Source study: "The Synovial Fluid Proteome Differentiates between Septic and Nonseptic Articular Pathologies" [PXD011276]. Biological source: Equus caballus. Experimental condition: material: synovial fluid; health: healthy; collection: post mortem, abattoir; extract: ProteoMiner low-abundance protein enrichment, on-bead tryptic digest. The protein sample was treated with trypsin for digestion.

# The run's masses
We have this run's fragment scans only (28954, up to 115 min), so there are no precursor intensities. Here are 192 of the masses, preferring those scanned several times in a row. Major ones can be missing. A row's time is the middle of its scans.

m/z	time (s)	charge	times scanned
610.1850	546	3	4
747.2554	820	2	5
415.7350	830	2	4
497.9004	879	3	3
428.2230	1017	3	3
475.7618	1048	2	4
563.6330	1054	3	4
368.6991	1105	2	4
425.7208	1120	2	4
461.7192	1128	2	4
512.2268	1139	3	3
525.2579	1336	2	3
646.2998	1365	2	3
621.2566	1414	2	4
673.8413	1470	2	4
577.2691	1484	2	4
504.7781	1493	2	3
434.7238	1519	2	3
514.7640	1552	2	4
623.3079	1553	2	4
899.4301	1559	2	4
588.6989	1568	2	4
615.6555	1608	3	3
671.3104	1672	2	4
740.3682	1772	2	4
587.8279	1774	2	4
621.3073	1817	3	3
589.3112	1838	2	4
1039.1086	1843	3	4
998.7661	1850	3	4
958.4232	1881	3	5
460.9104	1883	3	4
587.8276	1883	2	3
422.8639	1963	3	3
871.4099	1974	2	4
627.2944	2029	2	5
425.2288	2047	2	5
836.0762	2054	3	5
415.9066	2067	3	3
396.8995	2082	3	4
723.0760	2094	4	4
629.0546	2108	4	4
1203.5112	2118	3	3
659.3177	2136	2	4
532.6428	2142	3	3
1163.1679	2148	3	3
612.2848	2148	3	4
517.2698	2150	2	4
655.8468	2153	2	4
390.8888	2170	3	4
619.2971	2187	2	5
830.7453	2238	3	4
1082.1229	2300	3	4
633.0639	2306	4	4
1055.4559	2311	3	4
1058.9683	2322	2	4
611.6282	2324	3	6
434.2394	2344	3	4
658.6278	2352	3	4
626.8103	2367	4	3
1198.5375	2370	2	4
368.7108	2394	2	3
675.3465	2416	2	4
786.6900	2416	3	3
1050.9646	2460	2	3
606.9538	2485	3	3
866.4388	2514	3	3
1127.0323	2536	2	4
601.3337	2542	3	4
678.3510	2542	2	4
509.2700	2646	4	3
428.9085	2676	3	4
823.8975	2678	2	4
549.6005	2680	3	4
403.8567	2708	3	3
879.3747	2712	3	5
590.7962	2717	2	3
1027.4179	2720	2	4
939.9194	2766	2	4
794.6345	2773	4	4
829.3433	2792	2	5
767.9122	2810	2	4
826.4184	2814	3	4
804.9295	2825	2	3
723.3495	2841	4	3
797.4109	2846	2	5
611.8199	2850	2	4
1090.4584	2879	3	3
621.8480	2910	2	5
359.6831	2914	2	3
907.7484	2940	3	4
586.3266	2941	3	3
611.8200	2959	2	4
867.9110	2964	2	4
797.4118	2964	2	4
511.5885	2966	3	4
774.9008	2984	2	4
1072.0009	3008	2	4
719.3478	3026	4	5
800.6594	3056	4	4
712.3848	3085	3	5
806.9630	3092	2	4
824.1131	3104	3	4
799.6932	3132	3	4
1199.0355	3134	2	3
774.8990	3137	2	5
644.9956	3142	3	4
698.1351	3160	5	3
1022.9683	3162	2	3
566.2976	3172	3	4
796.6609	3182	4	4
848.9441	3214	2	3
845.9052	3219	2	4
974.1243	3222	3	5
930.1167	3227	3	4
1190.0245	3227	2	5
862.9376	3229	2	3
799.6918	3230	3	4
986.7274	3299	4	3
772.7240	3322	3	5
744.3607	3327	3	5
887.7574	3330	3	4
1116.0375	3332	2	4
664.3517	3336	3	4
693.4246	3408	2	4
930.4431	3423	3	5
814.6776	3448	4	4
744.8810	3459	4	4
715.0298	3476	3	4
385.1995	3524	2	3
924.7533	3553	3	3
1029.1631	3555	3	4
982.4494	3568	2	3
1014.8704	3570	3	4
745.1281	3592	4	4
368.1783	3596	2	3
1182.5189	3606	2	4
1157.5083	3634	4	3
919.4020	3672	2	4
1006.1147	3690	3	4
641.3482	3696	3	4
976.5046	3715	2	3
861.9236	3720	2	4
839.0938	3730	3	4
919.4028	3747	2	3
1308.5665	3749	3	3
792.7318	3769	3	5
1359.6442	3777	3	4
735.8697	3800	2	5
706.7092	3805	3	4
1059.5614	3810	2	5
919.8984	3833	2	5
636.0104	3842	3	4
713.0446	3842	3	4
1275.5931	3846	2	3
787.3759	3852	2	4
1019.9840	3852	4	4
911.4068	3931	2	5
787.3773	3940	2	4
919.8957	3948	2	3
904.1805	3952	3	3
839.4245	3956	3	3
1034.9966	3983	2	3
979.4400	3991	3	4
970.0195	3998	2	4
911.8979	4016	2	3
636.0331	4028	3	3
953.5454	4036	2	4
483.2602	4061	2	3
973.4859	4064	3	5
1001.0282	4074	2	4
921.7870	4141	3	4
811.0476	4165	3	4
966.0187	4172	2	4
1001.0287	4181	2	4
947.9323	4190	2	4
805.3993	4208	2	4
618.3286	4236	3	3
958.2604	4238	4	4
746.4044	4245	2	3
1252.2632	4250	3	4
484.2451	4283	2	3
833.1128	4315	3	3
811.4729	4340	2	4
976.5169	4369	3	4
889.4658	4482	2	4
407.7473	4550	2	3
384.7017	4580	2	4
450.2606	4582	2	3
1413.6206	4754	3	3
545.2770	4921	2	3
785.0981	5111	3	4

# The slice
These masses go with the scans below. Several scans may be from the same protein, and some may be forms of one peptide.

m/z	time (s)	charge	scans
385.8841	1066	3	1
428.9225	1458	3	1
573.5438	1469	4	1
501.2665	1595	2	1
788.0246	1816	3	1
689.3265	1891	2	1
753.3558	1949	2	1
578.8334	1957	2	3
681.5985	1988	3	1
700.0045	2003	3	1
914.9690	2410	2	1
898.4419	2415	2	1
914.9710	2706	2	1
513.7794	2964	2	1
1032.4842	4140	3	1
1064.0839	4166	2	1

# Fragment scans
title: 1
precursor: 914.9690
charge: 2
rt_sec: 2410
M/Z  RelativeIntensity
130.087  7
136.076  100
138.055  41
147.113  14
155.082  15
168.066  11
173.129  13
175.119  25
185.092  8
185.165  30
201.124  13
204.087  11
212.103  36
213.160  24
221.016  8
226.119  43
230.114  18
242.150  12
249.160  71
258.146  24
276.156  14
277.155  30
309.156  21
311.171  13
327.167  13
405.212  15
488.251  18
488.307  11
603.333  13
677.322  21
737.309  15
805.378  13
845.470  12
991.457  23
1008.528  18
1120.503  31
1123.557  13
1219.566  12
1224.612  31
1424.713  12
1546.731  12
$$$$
Fragment matches: 147.113: y1 +K, 276.156: y2 +E, 488.307: y4 +LV, 603.333: y5 +D, 845.470: y7 +GK[Carbamidomethyl], 1008.528: y8 +Y, 1123.557: y9 +D, 1224.612: y10 +T, 1424.713: y12 +TV, 277.155: b2 +YL, 405.212: b3 +Q, 130.087: y1-NH3, 258.146: y2-H2O, 488.251: b4-H2O, 249.160: a2, 173.129: int. TV-CO, 185.165: int. LV-CO, 201.124: int. TV, 212.103: int. QT-H2O, 213.160: int. LV, 230.114: int. QT, 242.150: int. LQ, 136.076: Y immonium
Best candidate: YLQTVTDYGK[Carbamidomethyl]DLVEK
Confidence in the match: fair

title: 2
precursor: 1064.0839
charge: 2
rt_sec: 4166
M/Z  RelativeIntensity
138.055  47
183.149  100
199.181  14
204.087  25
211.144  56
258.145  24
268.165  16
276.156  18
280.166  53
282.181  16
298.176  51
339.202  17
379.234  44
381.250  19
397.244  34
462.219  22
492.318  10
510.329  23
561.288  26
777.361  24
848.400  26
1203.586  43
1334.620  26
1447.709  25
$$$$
Fragment matches: 276.156: y2 +EK, 462.219: y4 +AD, 561.288: y5 +V, 777.361: y7 +SE, 848.400: y8 +A, 1203.586: y12, 1334.620: y13 +M, 1447.709: y14 +L, 381.250: b4, 258.145: y2-H2O, 268.165: int. GIP, 280.166: int. PIS-H2O, 298.176: int. PIS, 397.244: int. PISV, 510.329: int. PISVL
Best candidate: LGIPISVLMGANIASEVADEK
Confidence in the match: good

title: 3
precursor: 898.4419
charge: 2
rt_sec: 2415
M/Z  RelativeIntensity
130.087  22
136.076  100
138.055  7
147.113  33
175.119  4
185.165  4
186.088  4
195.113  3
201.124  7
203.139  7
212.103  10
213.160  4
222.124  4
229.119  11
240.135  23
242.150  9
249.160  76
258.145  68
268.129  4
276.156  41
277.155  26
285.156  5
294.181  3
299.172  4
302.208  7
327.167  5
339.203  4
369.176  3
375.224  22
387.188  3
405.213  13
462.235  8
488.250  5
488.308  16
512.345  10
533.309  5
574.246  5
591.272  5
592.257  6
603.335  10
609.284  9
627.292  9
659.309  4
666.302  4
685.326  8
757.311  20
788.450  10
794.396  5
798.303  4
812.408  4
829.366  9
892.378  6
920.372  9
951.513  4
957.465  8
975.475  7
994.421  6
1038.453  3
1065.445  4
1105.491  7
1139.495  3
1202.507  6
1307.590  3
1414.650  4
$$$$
Fragment matches: 147.113: y1 +K, 276.156: y2 +E, 375.224: y3 +V, 488.308: y4 +L, 603.335: y5 +D, 788.450: y7 +GK, 951.513: y8 +Y, 277.155: b2 +YL, 405.213: b3 +Q, 1065.445: b9, 130.087: y1-NH3, 258.145: y2-H2O, 488.250: b4-H2O, 249.160: a2, 185.165: int. LV-CO, 201.124: int. TV, 213.160: int. LV, 229.119: int. DL, 242.150: int. LQ, 136.076: Y immonium
Best candidate: YLQTVTDYGKDLVEK, carrying an aluminium ion in place of three protons (+23.958 Da) at an undetermined site
Confidence in the match: good

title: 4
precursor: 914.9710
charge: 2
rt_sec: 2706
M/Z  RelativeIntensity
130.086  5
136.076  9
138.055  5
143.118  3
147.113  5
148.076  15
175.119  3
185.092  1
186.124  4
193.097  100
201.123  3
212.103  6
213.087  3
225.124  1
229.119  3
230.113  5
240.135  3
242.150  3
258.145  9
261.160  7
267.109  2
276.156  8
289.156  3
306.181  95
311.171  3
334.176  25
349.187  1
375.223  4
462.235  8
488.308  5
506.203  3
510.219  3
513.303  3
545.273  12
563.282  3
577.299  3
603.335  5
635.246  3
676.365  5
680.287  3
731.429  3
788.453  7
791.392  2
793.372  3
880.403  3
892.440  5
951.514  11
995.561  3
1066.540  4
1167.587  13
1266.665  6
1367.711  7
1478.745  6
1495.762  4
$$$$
Relative to scan 3, the neutral mass is about 33.06 Da heavier. The peaks in common include that scan's y1, y2, y3, y4, y5, y7 and y8.
Fragment matches: 147.113: y1 +K, 276.156: y2 +E, 375.223: y3 +V, 488.308: y4 +L, 603.335: y5 +D, 731.429: y6 +K, 788.453: y7 +G, 951.514: y8 +Y, 1066.540: y9 +D, 1167.587: y10 +T, 1266.665: y11 +V, 1367.711: y12 +T, 1495.762: y13 +Q, 334.176: b2 +[Carbamidomethyl]-YL, 462.235: b3 +Q, 563.282: b4 +T, 130.086: y1-NH3, 258.145: y2-H2O, 1478.745: y13-NH3, 545.273: b4-H2O, 193.097: a1, 306.181: a2, 186.124: int. GK, 201.123: int. TV, 212.103: int. QT-H2O, 229.119: int. DL, 230.113: int. QT, 242.150: int. LQ, 349.187: int. YGK, 136.076: Y immonium
Best candidate: [Carbamidomethyl]-YLQTVTDYGKDLVEK
Confidence in the match: fair

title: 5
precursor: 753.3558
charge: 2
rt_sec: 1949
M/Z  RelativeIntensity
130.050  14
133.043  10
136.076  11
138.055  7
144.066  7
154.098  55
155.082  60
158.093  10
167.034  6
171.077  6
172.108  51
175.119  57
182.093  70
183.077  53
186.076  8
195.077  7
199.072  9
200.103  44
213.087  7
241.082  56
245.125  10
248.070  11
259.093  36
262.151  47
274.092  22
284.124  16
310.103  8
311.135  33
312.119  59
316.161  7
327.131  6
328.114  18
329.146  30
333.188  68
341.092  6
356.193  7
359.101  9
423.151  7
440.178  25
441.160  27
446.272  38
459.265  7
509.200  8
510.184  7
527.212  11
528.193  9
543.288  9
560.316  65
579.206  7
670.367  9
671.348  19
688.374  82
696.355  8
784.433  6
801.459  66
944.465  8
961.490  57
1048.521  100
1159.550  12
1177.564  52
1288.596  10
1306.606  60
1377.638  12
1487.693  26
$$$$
Fragment matches: 175.119: y1 +R, 262.151: y2 +S, 333.188: y3 +A, 446.272: y4 +L, 560.316: y5 +N, 688.374: y6 +Q, 801.459: y7 +L, 961.490: y8 +C[Carbamidomethyl], 1048.521: y9 +S, 1177.564: y10 +E, 1306.606: y11 +E, 1377.638: y12 +A, 200.103: b2 +QA, 329.146: b3 +E, 158.093: y1-NH3, 245.125: y2-NH3, 316.161: y3-NH3, 543.288: y5-NH3, 670.367: y6-H2O, 671.348: y6-NH3, 784.433: y7-NH3, 944.465: y8-NH3, 1159.550: y10-H2O, 1288.596: y11-H2O, 182.093: b2-H2O, 183.077: b2-NH3, 311.135: b3-H2O, 312.119: b3-NH3, 440.178: b4-H2O, 441.160: b4-NH3, 527.212: b5-H2O, 528.193: b5-NH3, 172.108: a2, 241.082: int. EE-H2O, 248.070: int. SC[Carbamidomethyl], 259.093: int. EE, 356.193: int. LQN, 133.043: C(cam) immonium
Best candidate: QAEESC[Carbamidomethyl]LQNLASR
Confidence in the match: firm

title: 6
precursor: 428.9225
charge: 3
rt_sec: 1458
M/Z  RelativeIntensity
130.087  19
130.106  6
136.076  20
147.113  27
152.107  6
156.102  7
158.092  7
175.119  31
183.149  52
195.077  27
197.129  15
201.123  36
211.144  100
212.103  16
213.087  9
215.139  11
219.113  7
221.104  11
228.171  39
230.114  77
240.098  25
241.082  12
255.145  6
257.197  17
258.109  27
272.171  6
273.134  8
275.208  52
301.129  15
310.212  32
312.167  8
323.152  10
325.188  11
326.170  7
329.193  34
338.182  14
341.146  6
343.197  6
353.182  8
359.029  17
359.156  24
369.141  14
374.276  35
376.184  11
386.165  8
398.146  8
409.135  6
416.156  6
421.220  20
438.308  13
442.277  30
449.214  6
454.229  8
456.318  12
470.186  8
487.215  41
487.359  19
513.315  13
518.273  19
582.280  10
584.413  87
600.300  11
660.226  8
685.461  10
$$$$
Fragment matches: 147.113: y1 +K, 275.208: y2 +K, 374.276: y3 +V, 487.359: y4 +L, 584.413: y5 +P, 685.461: y6 +T, 230.114: b2 +TQ, 359.156: b3 +E, 487.215: b4 +Q, 600.300: b5 +L, 130.087: y1-NH3, 257.197: y2-H2O, 212.103: b2-H2O, 213.087: b2-NH3, 341.146: b3-H2O, 470.186: b4-NH3, 310.212: int. PLV, 325.188: int. QLT-H2O, 343.197: int. QLT, 386.165: int. QEQ, 438.308: int. PLVK
Best candidate: TQEQLTPLVKK
Confidence in the match: firm

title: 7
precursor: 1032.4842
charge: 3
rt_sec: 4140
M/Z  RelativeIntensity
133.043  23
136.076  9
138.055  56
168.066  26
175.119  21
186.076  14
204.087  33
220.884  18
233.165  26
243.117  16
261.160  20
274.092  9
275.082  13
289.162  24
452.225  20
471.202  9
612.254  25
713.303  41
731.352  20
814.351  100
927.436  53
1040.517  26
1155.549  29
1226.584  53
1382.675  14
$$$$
Fragment matches: 175.119: y1 +R, 289.162: y3 +GG, 452.225: y4 +Y, 612.254: y5 +C[Carbamidomethyl], 713.303: y6 +T, 814.351: y7 +T, 927.436: y8 +I, 1040.517: y9 +L, 1155.549: y10 +D, 1226.584: y11 +A, 1382.675: y13 +GV, 261.160: b2 +LF, 731.352: b7, 233.165: a2, 275.082: int. C[Carbamidomethyl]GG, 133.043: C(cam) immonium, 136.076: Y immonium
Best candidate: LFC[Carbamidomethyl]GGPVSSATFLESC[Carbamidomethyl]GVADLITTC[Carbamidomethyl]YGGR
Confidence in the match: good

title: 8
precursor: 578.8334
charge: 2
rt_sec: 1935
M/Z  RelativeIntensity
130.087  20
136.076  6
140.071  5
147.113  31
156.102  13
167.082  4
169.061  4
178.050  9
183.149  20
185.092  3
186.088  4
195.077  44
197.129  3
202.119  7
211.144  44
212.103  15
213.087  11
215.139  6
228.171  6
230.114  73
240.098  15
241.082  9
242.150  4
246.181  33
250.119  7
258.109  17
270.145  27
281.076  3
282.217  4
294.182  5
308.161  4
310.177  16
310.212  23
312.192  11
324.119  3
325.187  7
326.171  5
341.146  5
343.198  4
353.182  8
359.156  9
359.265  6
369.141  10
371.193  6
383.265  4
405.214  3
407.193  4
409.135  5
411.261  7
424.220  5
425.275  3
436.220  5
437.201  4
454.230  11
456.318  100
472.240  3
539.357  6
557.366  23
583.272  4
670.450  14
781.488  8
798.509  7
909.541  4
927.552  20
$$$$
Against scan 6, this peptide measures about 128.09 Da lighter. Shared peaks include scan 6's b2, b3 and y1. Moved by the same mass: that scan's y3 to 246.181 (y2 here), y4 to 359.265 (y3 here), y5 to 456.318 (y4 here), y6 to 557.366 (y5 here).
Fragment matches: 147.113: y1 +K, 246.181: y2 +V, 359.265: y3 +L, 456.318: y4 +P, 557.366: y5 +T, 670.450: y6 +L, 798.509: y7 +Q, 927.552: y8 +E, 230.114: b2 +TQ, 359.156: b3 +E, 130.087: y1-NH3, 228.171: y2-H2O, 539.357: y5-H2O, 781.488: y7-NH3, 909.541: y8-H2O, 212.103: b2-H2O, 213.087: b2-NH3, 341.146: b3-H2O, 583.272: b5-NH3, 202.119: a2, 183.149: int. PL-CO, 197.129: int. LT-H2O, 211.144: int. PL, 215.139: int. LT, 240.098: int. QE-H2O, 242.150: int. QL, 258.109: int. QE, 294.182: int. LTP-H2O, 310.212: int. PLV, 312.192: int. LTP, 325.187: int. QLT-H2O, 343.198: int. QLT, 353.182: int. EQL-H2O, 371.193: int. EQL, 411.261: int. TPLV, 425.275: int. LTPL, 472.240: int. EQLT
Best candidate: TQEQLTPLVK
Confidence in the match: firm

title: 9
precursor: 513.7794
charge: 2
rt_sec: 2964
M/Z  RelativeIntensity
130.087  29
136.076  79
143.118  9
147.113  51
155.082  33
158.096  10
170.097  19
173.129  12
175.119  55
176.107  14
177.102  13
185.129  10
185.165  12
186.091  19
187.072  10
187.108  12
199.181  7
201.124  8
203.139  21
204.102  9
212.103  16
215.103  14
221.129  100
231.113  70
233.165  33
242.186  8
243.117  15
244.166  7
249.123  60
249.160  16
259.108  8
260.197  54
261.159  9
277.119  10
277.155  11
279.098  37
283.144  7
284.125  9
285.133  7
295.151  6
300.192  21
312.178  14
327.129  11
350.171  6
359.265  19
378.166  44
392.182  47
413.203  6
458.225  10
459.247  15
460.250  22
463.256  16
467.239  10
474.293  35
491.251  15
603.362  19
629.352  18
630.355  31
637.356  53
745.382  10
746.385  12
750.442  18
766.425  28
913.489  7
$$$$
Fragment matches: 147.113: y1 +K, 260.197: y2 +I, 359.265: y3 +V, 474.293: y4 +D, 637.356: y5 +Y, 750.442: y6 +L, 277.119: b2 +EF, 130.087: y1-NH3, 242.186: y2-H2O, 259.108: b2-H2O, 249.123: a2, 378.166: int. YDV, 392.182: int. LYD, 491.251: int. LYDV, 136.076: Y immonium
Best candidate: EFLYDVIK
Confidence in the match: firm

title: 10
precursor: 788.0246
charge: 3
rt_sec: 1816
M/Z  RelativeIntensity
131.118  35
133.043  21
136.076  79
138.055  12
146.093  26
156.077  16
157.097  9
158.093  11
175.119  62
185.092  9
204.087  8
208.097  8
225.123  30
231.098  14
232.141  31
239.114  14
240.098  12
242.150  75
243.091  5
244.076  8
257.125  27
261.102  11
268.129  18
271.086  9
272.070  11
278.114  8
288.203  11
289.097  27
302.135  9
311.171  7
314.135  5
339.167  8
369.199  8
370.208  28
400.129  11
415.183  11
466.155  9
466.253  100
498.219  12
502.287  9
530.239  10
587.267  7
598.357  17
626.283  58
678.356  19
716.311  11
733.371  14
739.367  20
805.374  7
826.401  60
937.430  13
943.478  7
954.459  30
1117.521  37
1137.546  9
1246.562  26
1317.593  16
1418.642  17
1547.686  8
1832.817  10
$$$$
Fragment matches: 175.119: y1 +R, 232.141: y2 +G, 369.199: y3 +H, 466.253: y4 +P, 626.283: y5 +C[Carbamidomethyl], 739.367: y6 +L, 826.401: y7 +S, 954.459: y8 +Q, 1117.521: y9 +Y, 1246.562: y10 +E, 1317.593: y11 +A, 1418.642: y12 +T, 1547.686: y13 +E, 1832.817: y16 +PST, 242.150: b2 +IQ, 370.208: b3 +Q, 530.239: b4 +C[Carbamidomethyl], 158.093: y1-NH3, 937.430: y8-NH3, 225.123: b2-NH3, 157.097: int. PS-CO, 185.092: int. PS, 231.098: int. TE, 257.125: int. QQ, 261.102: int. QC[Carbamidomethyl]-CO, 289.097: int. QC[Carbamidomethyl], 302.135: int. ETA, 415.183: int. PSTE, 587.267: int. PSTETA, 133.043: C(cam) immonium, 136.076: Y immonium
Best candidate: IQQC[Carbamidomethyl]PSTETAEYQSLC[Carbamidomethyl]PHGR
Confidence in the match: firm

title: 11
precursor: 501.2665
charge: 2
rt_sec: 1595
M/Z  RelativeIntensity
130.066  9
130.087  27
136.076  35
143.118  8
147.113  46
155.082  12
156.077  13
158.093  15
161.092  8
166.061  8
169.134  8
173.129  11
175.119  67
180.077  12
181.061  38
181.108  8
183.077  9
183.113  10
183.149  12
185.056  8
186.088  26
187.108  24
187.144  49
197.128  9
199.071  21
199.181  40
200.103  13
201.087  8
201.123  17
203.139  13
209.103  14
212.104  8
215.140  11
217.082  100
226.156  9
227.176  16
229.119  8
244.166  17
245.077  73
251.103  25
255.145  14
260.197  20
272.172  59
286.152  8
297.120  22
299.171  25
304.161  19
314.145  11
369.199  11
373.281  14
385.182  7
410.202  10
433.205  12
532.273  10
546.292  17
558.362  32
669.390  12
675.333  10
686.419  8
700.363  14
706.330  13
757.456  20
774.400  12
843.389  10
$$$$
Fragment matches: 147.113: y1 +K, 260.197: y2 +L, 373.281: y3 +L, 558.362: y5 +GQ, 686.419: y6 +Q, 757.456: y7 +A, 245.077: b2 +DE, 130.087: y1-NH3, 669.390: y6-NH3, 217.082: a2, 299.171: int. GQL, 314.145: int. QGQ, 385.182: int. AQGQ
Best candidate: DEAQGQLLK
Confidence in the match: firm

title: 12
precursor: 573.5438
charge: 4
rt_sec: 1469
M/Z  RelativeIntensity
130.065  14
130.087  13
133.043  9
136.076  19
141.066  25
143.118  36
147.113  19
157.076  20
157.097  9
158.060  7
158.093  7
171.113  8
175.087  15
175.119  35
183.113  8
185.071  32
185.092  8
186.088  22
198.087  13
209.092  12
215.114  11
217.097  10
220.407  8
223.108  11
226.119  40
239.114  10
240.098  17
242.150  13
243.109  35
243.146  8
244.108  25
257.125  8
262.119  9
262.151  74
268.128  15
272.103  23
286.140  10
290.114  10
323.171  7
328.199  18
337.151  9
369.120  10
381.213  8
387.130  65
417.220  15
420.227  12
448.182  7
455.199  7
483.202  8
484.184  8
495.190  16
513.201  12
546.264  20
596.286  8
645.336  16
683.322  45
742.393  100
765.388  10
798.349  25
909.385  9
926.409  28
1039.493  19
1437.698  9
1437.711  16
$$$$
Fragment matches: 175.119: y1 +R, 417.220: y3 +NQ, 546.264: y4 +E, 683.322: y5 +H, 798.349: y6 +D, 926.409: y7 +Q, 1039.493: y8 +L, 1437.711: y12, 186.088: b3 +GGA, 243.109: b4 +G, 909.385: y7-NH3, 455.199: y7-NH3^2, 158.093: a3, 215.114: a4, 242.150: int. AGI, 268.128: int. PST-H2O, 286.140: int. PST
Best candidate: GGAGIQQNKPSTLLQDHENQR
Confidence in the match: firm

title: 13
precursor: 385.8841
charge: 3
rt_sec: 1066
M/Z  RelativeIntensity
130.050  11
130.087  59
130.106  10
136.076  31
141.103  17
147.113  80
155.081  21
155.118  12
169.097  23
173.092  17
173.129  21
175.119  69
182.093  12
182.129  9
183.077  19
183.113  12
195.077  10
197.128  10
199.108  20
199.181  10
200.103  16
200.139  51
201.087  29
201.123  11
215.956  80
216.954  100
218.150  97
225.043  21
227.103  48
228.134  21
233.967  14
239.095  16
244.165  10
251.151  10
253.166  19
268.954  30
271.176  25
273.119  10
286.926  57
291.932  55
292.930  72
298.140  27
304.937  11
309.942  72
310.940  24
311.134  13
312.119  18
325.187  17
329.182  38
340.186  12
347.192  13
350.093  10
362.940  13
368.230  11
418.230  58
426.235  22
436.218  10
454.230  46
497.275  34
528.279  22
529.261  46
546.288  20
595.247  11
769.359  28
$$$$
Fragment matches: 147.113: y1 +K, 218.150: y2 +A, 347.192: y3 +Q[Deamidated], 418.230: y4 +A, 546.288: y5 +Q, 200.139: b2 +AK, 271.176: b3 +A, 368.230: b4 +P, 497.275: b5 +E, 130.087: y1-NH3, 201.123: y2-NH3, 329.182: y3-H2O, 529.261: y5-NH3, 182.129: b2-H2O, 183.113: b2-NH3, 253.166: b3-H2O, 298.140: int. APE, 340.186: int. PEL, 426.235: int. KAPE
Best candidate: AKAPELQAQ[Deamidated]AK
Confidence in the match: firm

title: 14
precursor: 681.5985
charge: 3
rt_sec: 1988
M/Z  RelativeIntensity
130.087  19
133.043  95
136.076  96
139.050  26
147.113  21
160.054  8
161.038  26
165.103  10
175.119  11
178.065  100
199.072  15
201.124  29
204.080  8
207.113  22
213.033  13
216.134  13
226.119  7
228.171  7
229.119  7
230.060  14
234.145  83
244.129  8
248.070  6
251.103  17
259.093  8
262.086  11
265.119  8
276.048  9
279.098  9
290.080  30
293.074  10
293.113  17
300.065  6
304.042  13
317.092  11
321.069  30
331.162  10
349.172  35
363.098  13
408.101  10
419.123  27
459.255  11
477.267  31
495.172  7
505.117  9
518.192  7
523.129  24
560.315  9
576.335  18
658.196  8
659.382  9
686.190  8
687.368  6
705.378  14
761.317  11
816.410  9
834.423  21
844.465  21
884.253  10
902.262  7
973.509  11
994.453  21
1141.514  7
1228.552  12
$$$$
Fragment matches: none made
Best candidate: unknown

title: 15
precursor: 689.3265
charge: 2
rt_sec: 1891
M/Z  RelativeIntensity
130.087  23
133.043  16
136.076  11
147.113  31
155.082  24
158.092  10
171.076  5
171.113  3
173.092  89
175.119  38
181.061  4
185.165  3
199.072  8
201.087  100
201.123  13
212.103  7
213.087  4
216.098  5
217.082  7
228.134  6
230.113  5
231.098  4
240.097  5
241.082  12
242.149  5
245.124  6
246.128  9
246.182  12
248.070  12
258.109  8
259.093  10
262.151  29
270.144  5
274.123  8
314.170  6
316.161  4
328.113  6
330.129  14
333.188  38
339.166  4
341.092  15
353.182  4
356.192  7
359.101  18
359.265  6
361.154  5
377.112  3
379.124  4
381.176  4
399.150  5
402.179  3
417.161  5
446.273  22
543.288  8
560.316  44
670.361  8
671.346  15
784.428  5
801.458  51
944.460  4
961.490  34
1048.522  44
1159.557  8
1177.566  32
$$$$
Against scan 5, this peptide measures about 128.06 Da lighter. Shared peaks include that scan's y2, y3, y4, y5, y7, y8, y9 and y10. Shifted by that mass: scan 5's b3 to 201.087 (b2 here).
Fragment matches: 175.119: y1 +R, 262.151: y2 +S, 333.188: y3 +A, 446.273: y4 +L, 560.316: y5 +N, 801.458: y7 +LQ, 961.490: y8 +C[Carbamidomethyl], 1048.522: y9 +S, 1177.566: y10 +E, 201.087: b2 +AE, 330.129: b3 +E, 417.161: b4 +S, 158.092: y1-NH3, 245.124: y2-NH3, 316.161: y3-NH3, 543.288: y5-NH3, 670.361: y6-H2O, 671.346: y6-NH3, 784.428: y7-NH3, 944.460: y8-NH3, 1159.557: y10-H2O, 399.150: b4-H2O, 173.092: a2, 199.072: int. ES-H2O, 217.082: int. ES, 228.134: int. NL, 231.098: int. EE-CO, 241.082: int. EE-H2O, 242.149: int. LQ, 246.128: int. C[Carbamidomethyl]L-CO, 248.070: int. SC[Carbamidomethyl], 259.093: int. EE, 274.123: int. C[Carbamidomethyl]L, 356.192: int. LQN, 359.101: int. ESC[Carbamidomethyl]-H2O, 361.154: int. SC[Carbamidomethyl]L, 377.112: int. ESC[Carbamidomethyl], 402.179: int. C[Carbamidomethyl]LQ, 133.043: C(cam) immonium
Best candidate: AEESC[Carbamidomethyl]LQNLASR
Confidence in the match: firm

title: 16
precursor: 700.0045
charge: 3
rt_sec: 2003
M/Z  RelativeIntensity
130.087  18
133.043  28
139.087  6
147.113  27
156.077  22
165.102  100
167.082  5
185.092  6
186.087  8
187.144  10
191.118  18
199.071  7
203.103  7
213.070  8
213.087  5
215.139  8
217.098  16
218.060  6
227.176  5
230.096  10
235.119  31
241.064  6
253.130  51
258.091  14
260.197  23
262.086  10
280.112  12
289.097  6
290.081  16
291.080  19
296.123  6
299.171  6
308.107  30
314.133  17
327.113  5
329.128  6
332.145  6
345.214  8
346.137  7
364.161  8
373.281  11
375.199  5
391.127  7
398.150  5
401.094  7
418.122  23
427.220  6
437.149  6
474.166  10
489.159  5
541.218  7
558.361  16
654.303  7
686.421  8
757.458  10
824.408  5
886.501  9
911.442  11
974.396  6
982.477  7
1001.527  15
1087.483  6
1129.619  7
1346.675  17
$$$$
Against scan 11, the neutral mass is about 1096.47 Da heavier. Shared peaks include scan 11's y1, y2, y3, y5, y6 and y7.
Fragment matches: 147.113: y1 +K, 260.197: y2 +L, 373.281: y3 +L, 187.144: y3^2, 558.361: y5 +GQ, 686.421: y6 +Q, 757.458: y7 +A, 886.501: y8 +E, 1001.527: y9 +D, 1129.619: y10 +K, 1346.675: y12 +GC[Carbamidomethyl], 308.107: b2 +FC[Carbamidomethyl], 437.149: b3 +E, 130.087: y1-NH3, 280.112: a2, 299.171: int. GQL, 314.133: int. ETT-H2O, 332.145: int. ETT, 391.127: int. C[Carbamidomethyl]ET, 133.043: C(cam) immonium
Best candidate: FC[Carbamidomethyl]ETTIGC[Carbamidomethyl]KDEAQGQLLK
Confidence in the match: firm

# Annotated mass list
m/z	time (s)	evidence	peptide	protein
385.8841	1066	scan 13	AKAPELQAQ[Deamidated]AK	a variant or close relative of APOA2
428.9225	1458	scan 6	TQEQLTPLVKK	APOA2
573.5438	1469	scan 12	GGAGIQQNKPSTLLQDHENQR	WAS
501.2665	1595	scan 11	DEAQGQLLK	GPD1
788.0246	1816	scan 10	IQQC[Carbamidomethyl]PSTETAEYQSLC[Carbamidomethyl]PHGR	LTBP4
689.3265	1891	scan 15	AEESC[Carbamidomethyl]LQNLASR	APOA2
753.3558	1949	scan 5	QAEESC[Carbamidomethyl]LQNLASR	APOA2
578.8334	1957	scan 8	TQEQLTPLVK	APOA2
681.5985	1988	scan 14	no label	-
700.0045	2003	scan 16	FC[Carbamidomethyl]ETTIGC[Carbamidomethyl]KDEAQGQLLK	GPD1
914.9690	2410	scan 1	YLQTVTDYGK[Carbamidomethyl]DLVEK (uncertain)	APOA2, if the peptide is right
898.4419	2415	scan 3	YLQTVTDYGKDLVEK, carrying an aluminium ion in place of three protons (+23.958 Da) at an undetermined site	APOA2
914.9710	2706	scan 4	[Carbamidomethyl]-YLQTVTDYGKDLVEK (uncertain)	APOA2, if the peptide is right
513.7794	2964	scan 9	EFLYDVIK	COL6A3
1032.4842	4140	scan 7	LFC[Carbamidomethyl]GGPVSSATFLESC[Carbamidomethyl]GVADLITTC[Carbamidomethyl]YGGR	GPD1
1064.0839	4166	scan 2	LGIPISVLMGANIASEVADEK	GPD1

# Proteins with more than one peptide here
- Scans 2, 7, 11 and 16: 4 peptides of Glycerol-3-phosphate dehydrogenase [NAD(+)] (GPD1, A0A3Q2HV72). These scans cover residues 140-178 and 241-269 of its 290 residues.
- Scans 3, 5, 6, 8, 13 and 15: 6 peptides of Apolipoprotein A-II (APOA2, P83704) or of its close relatives. Scans 1 and 4 may belong here too.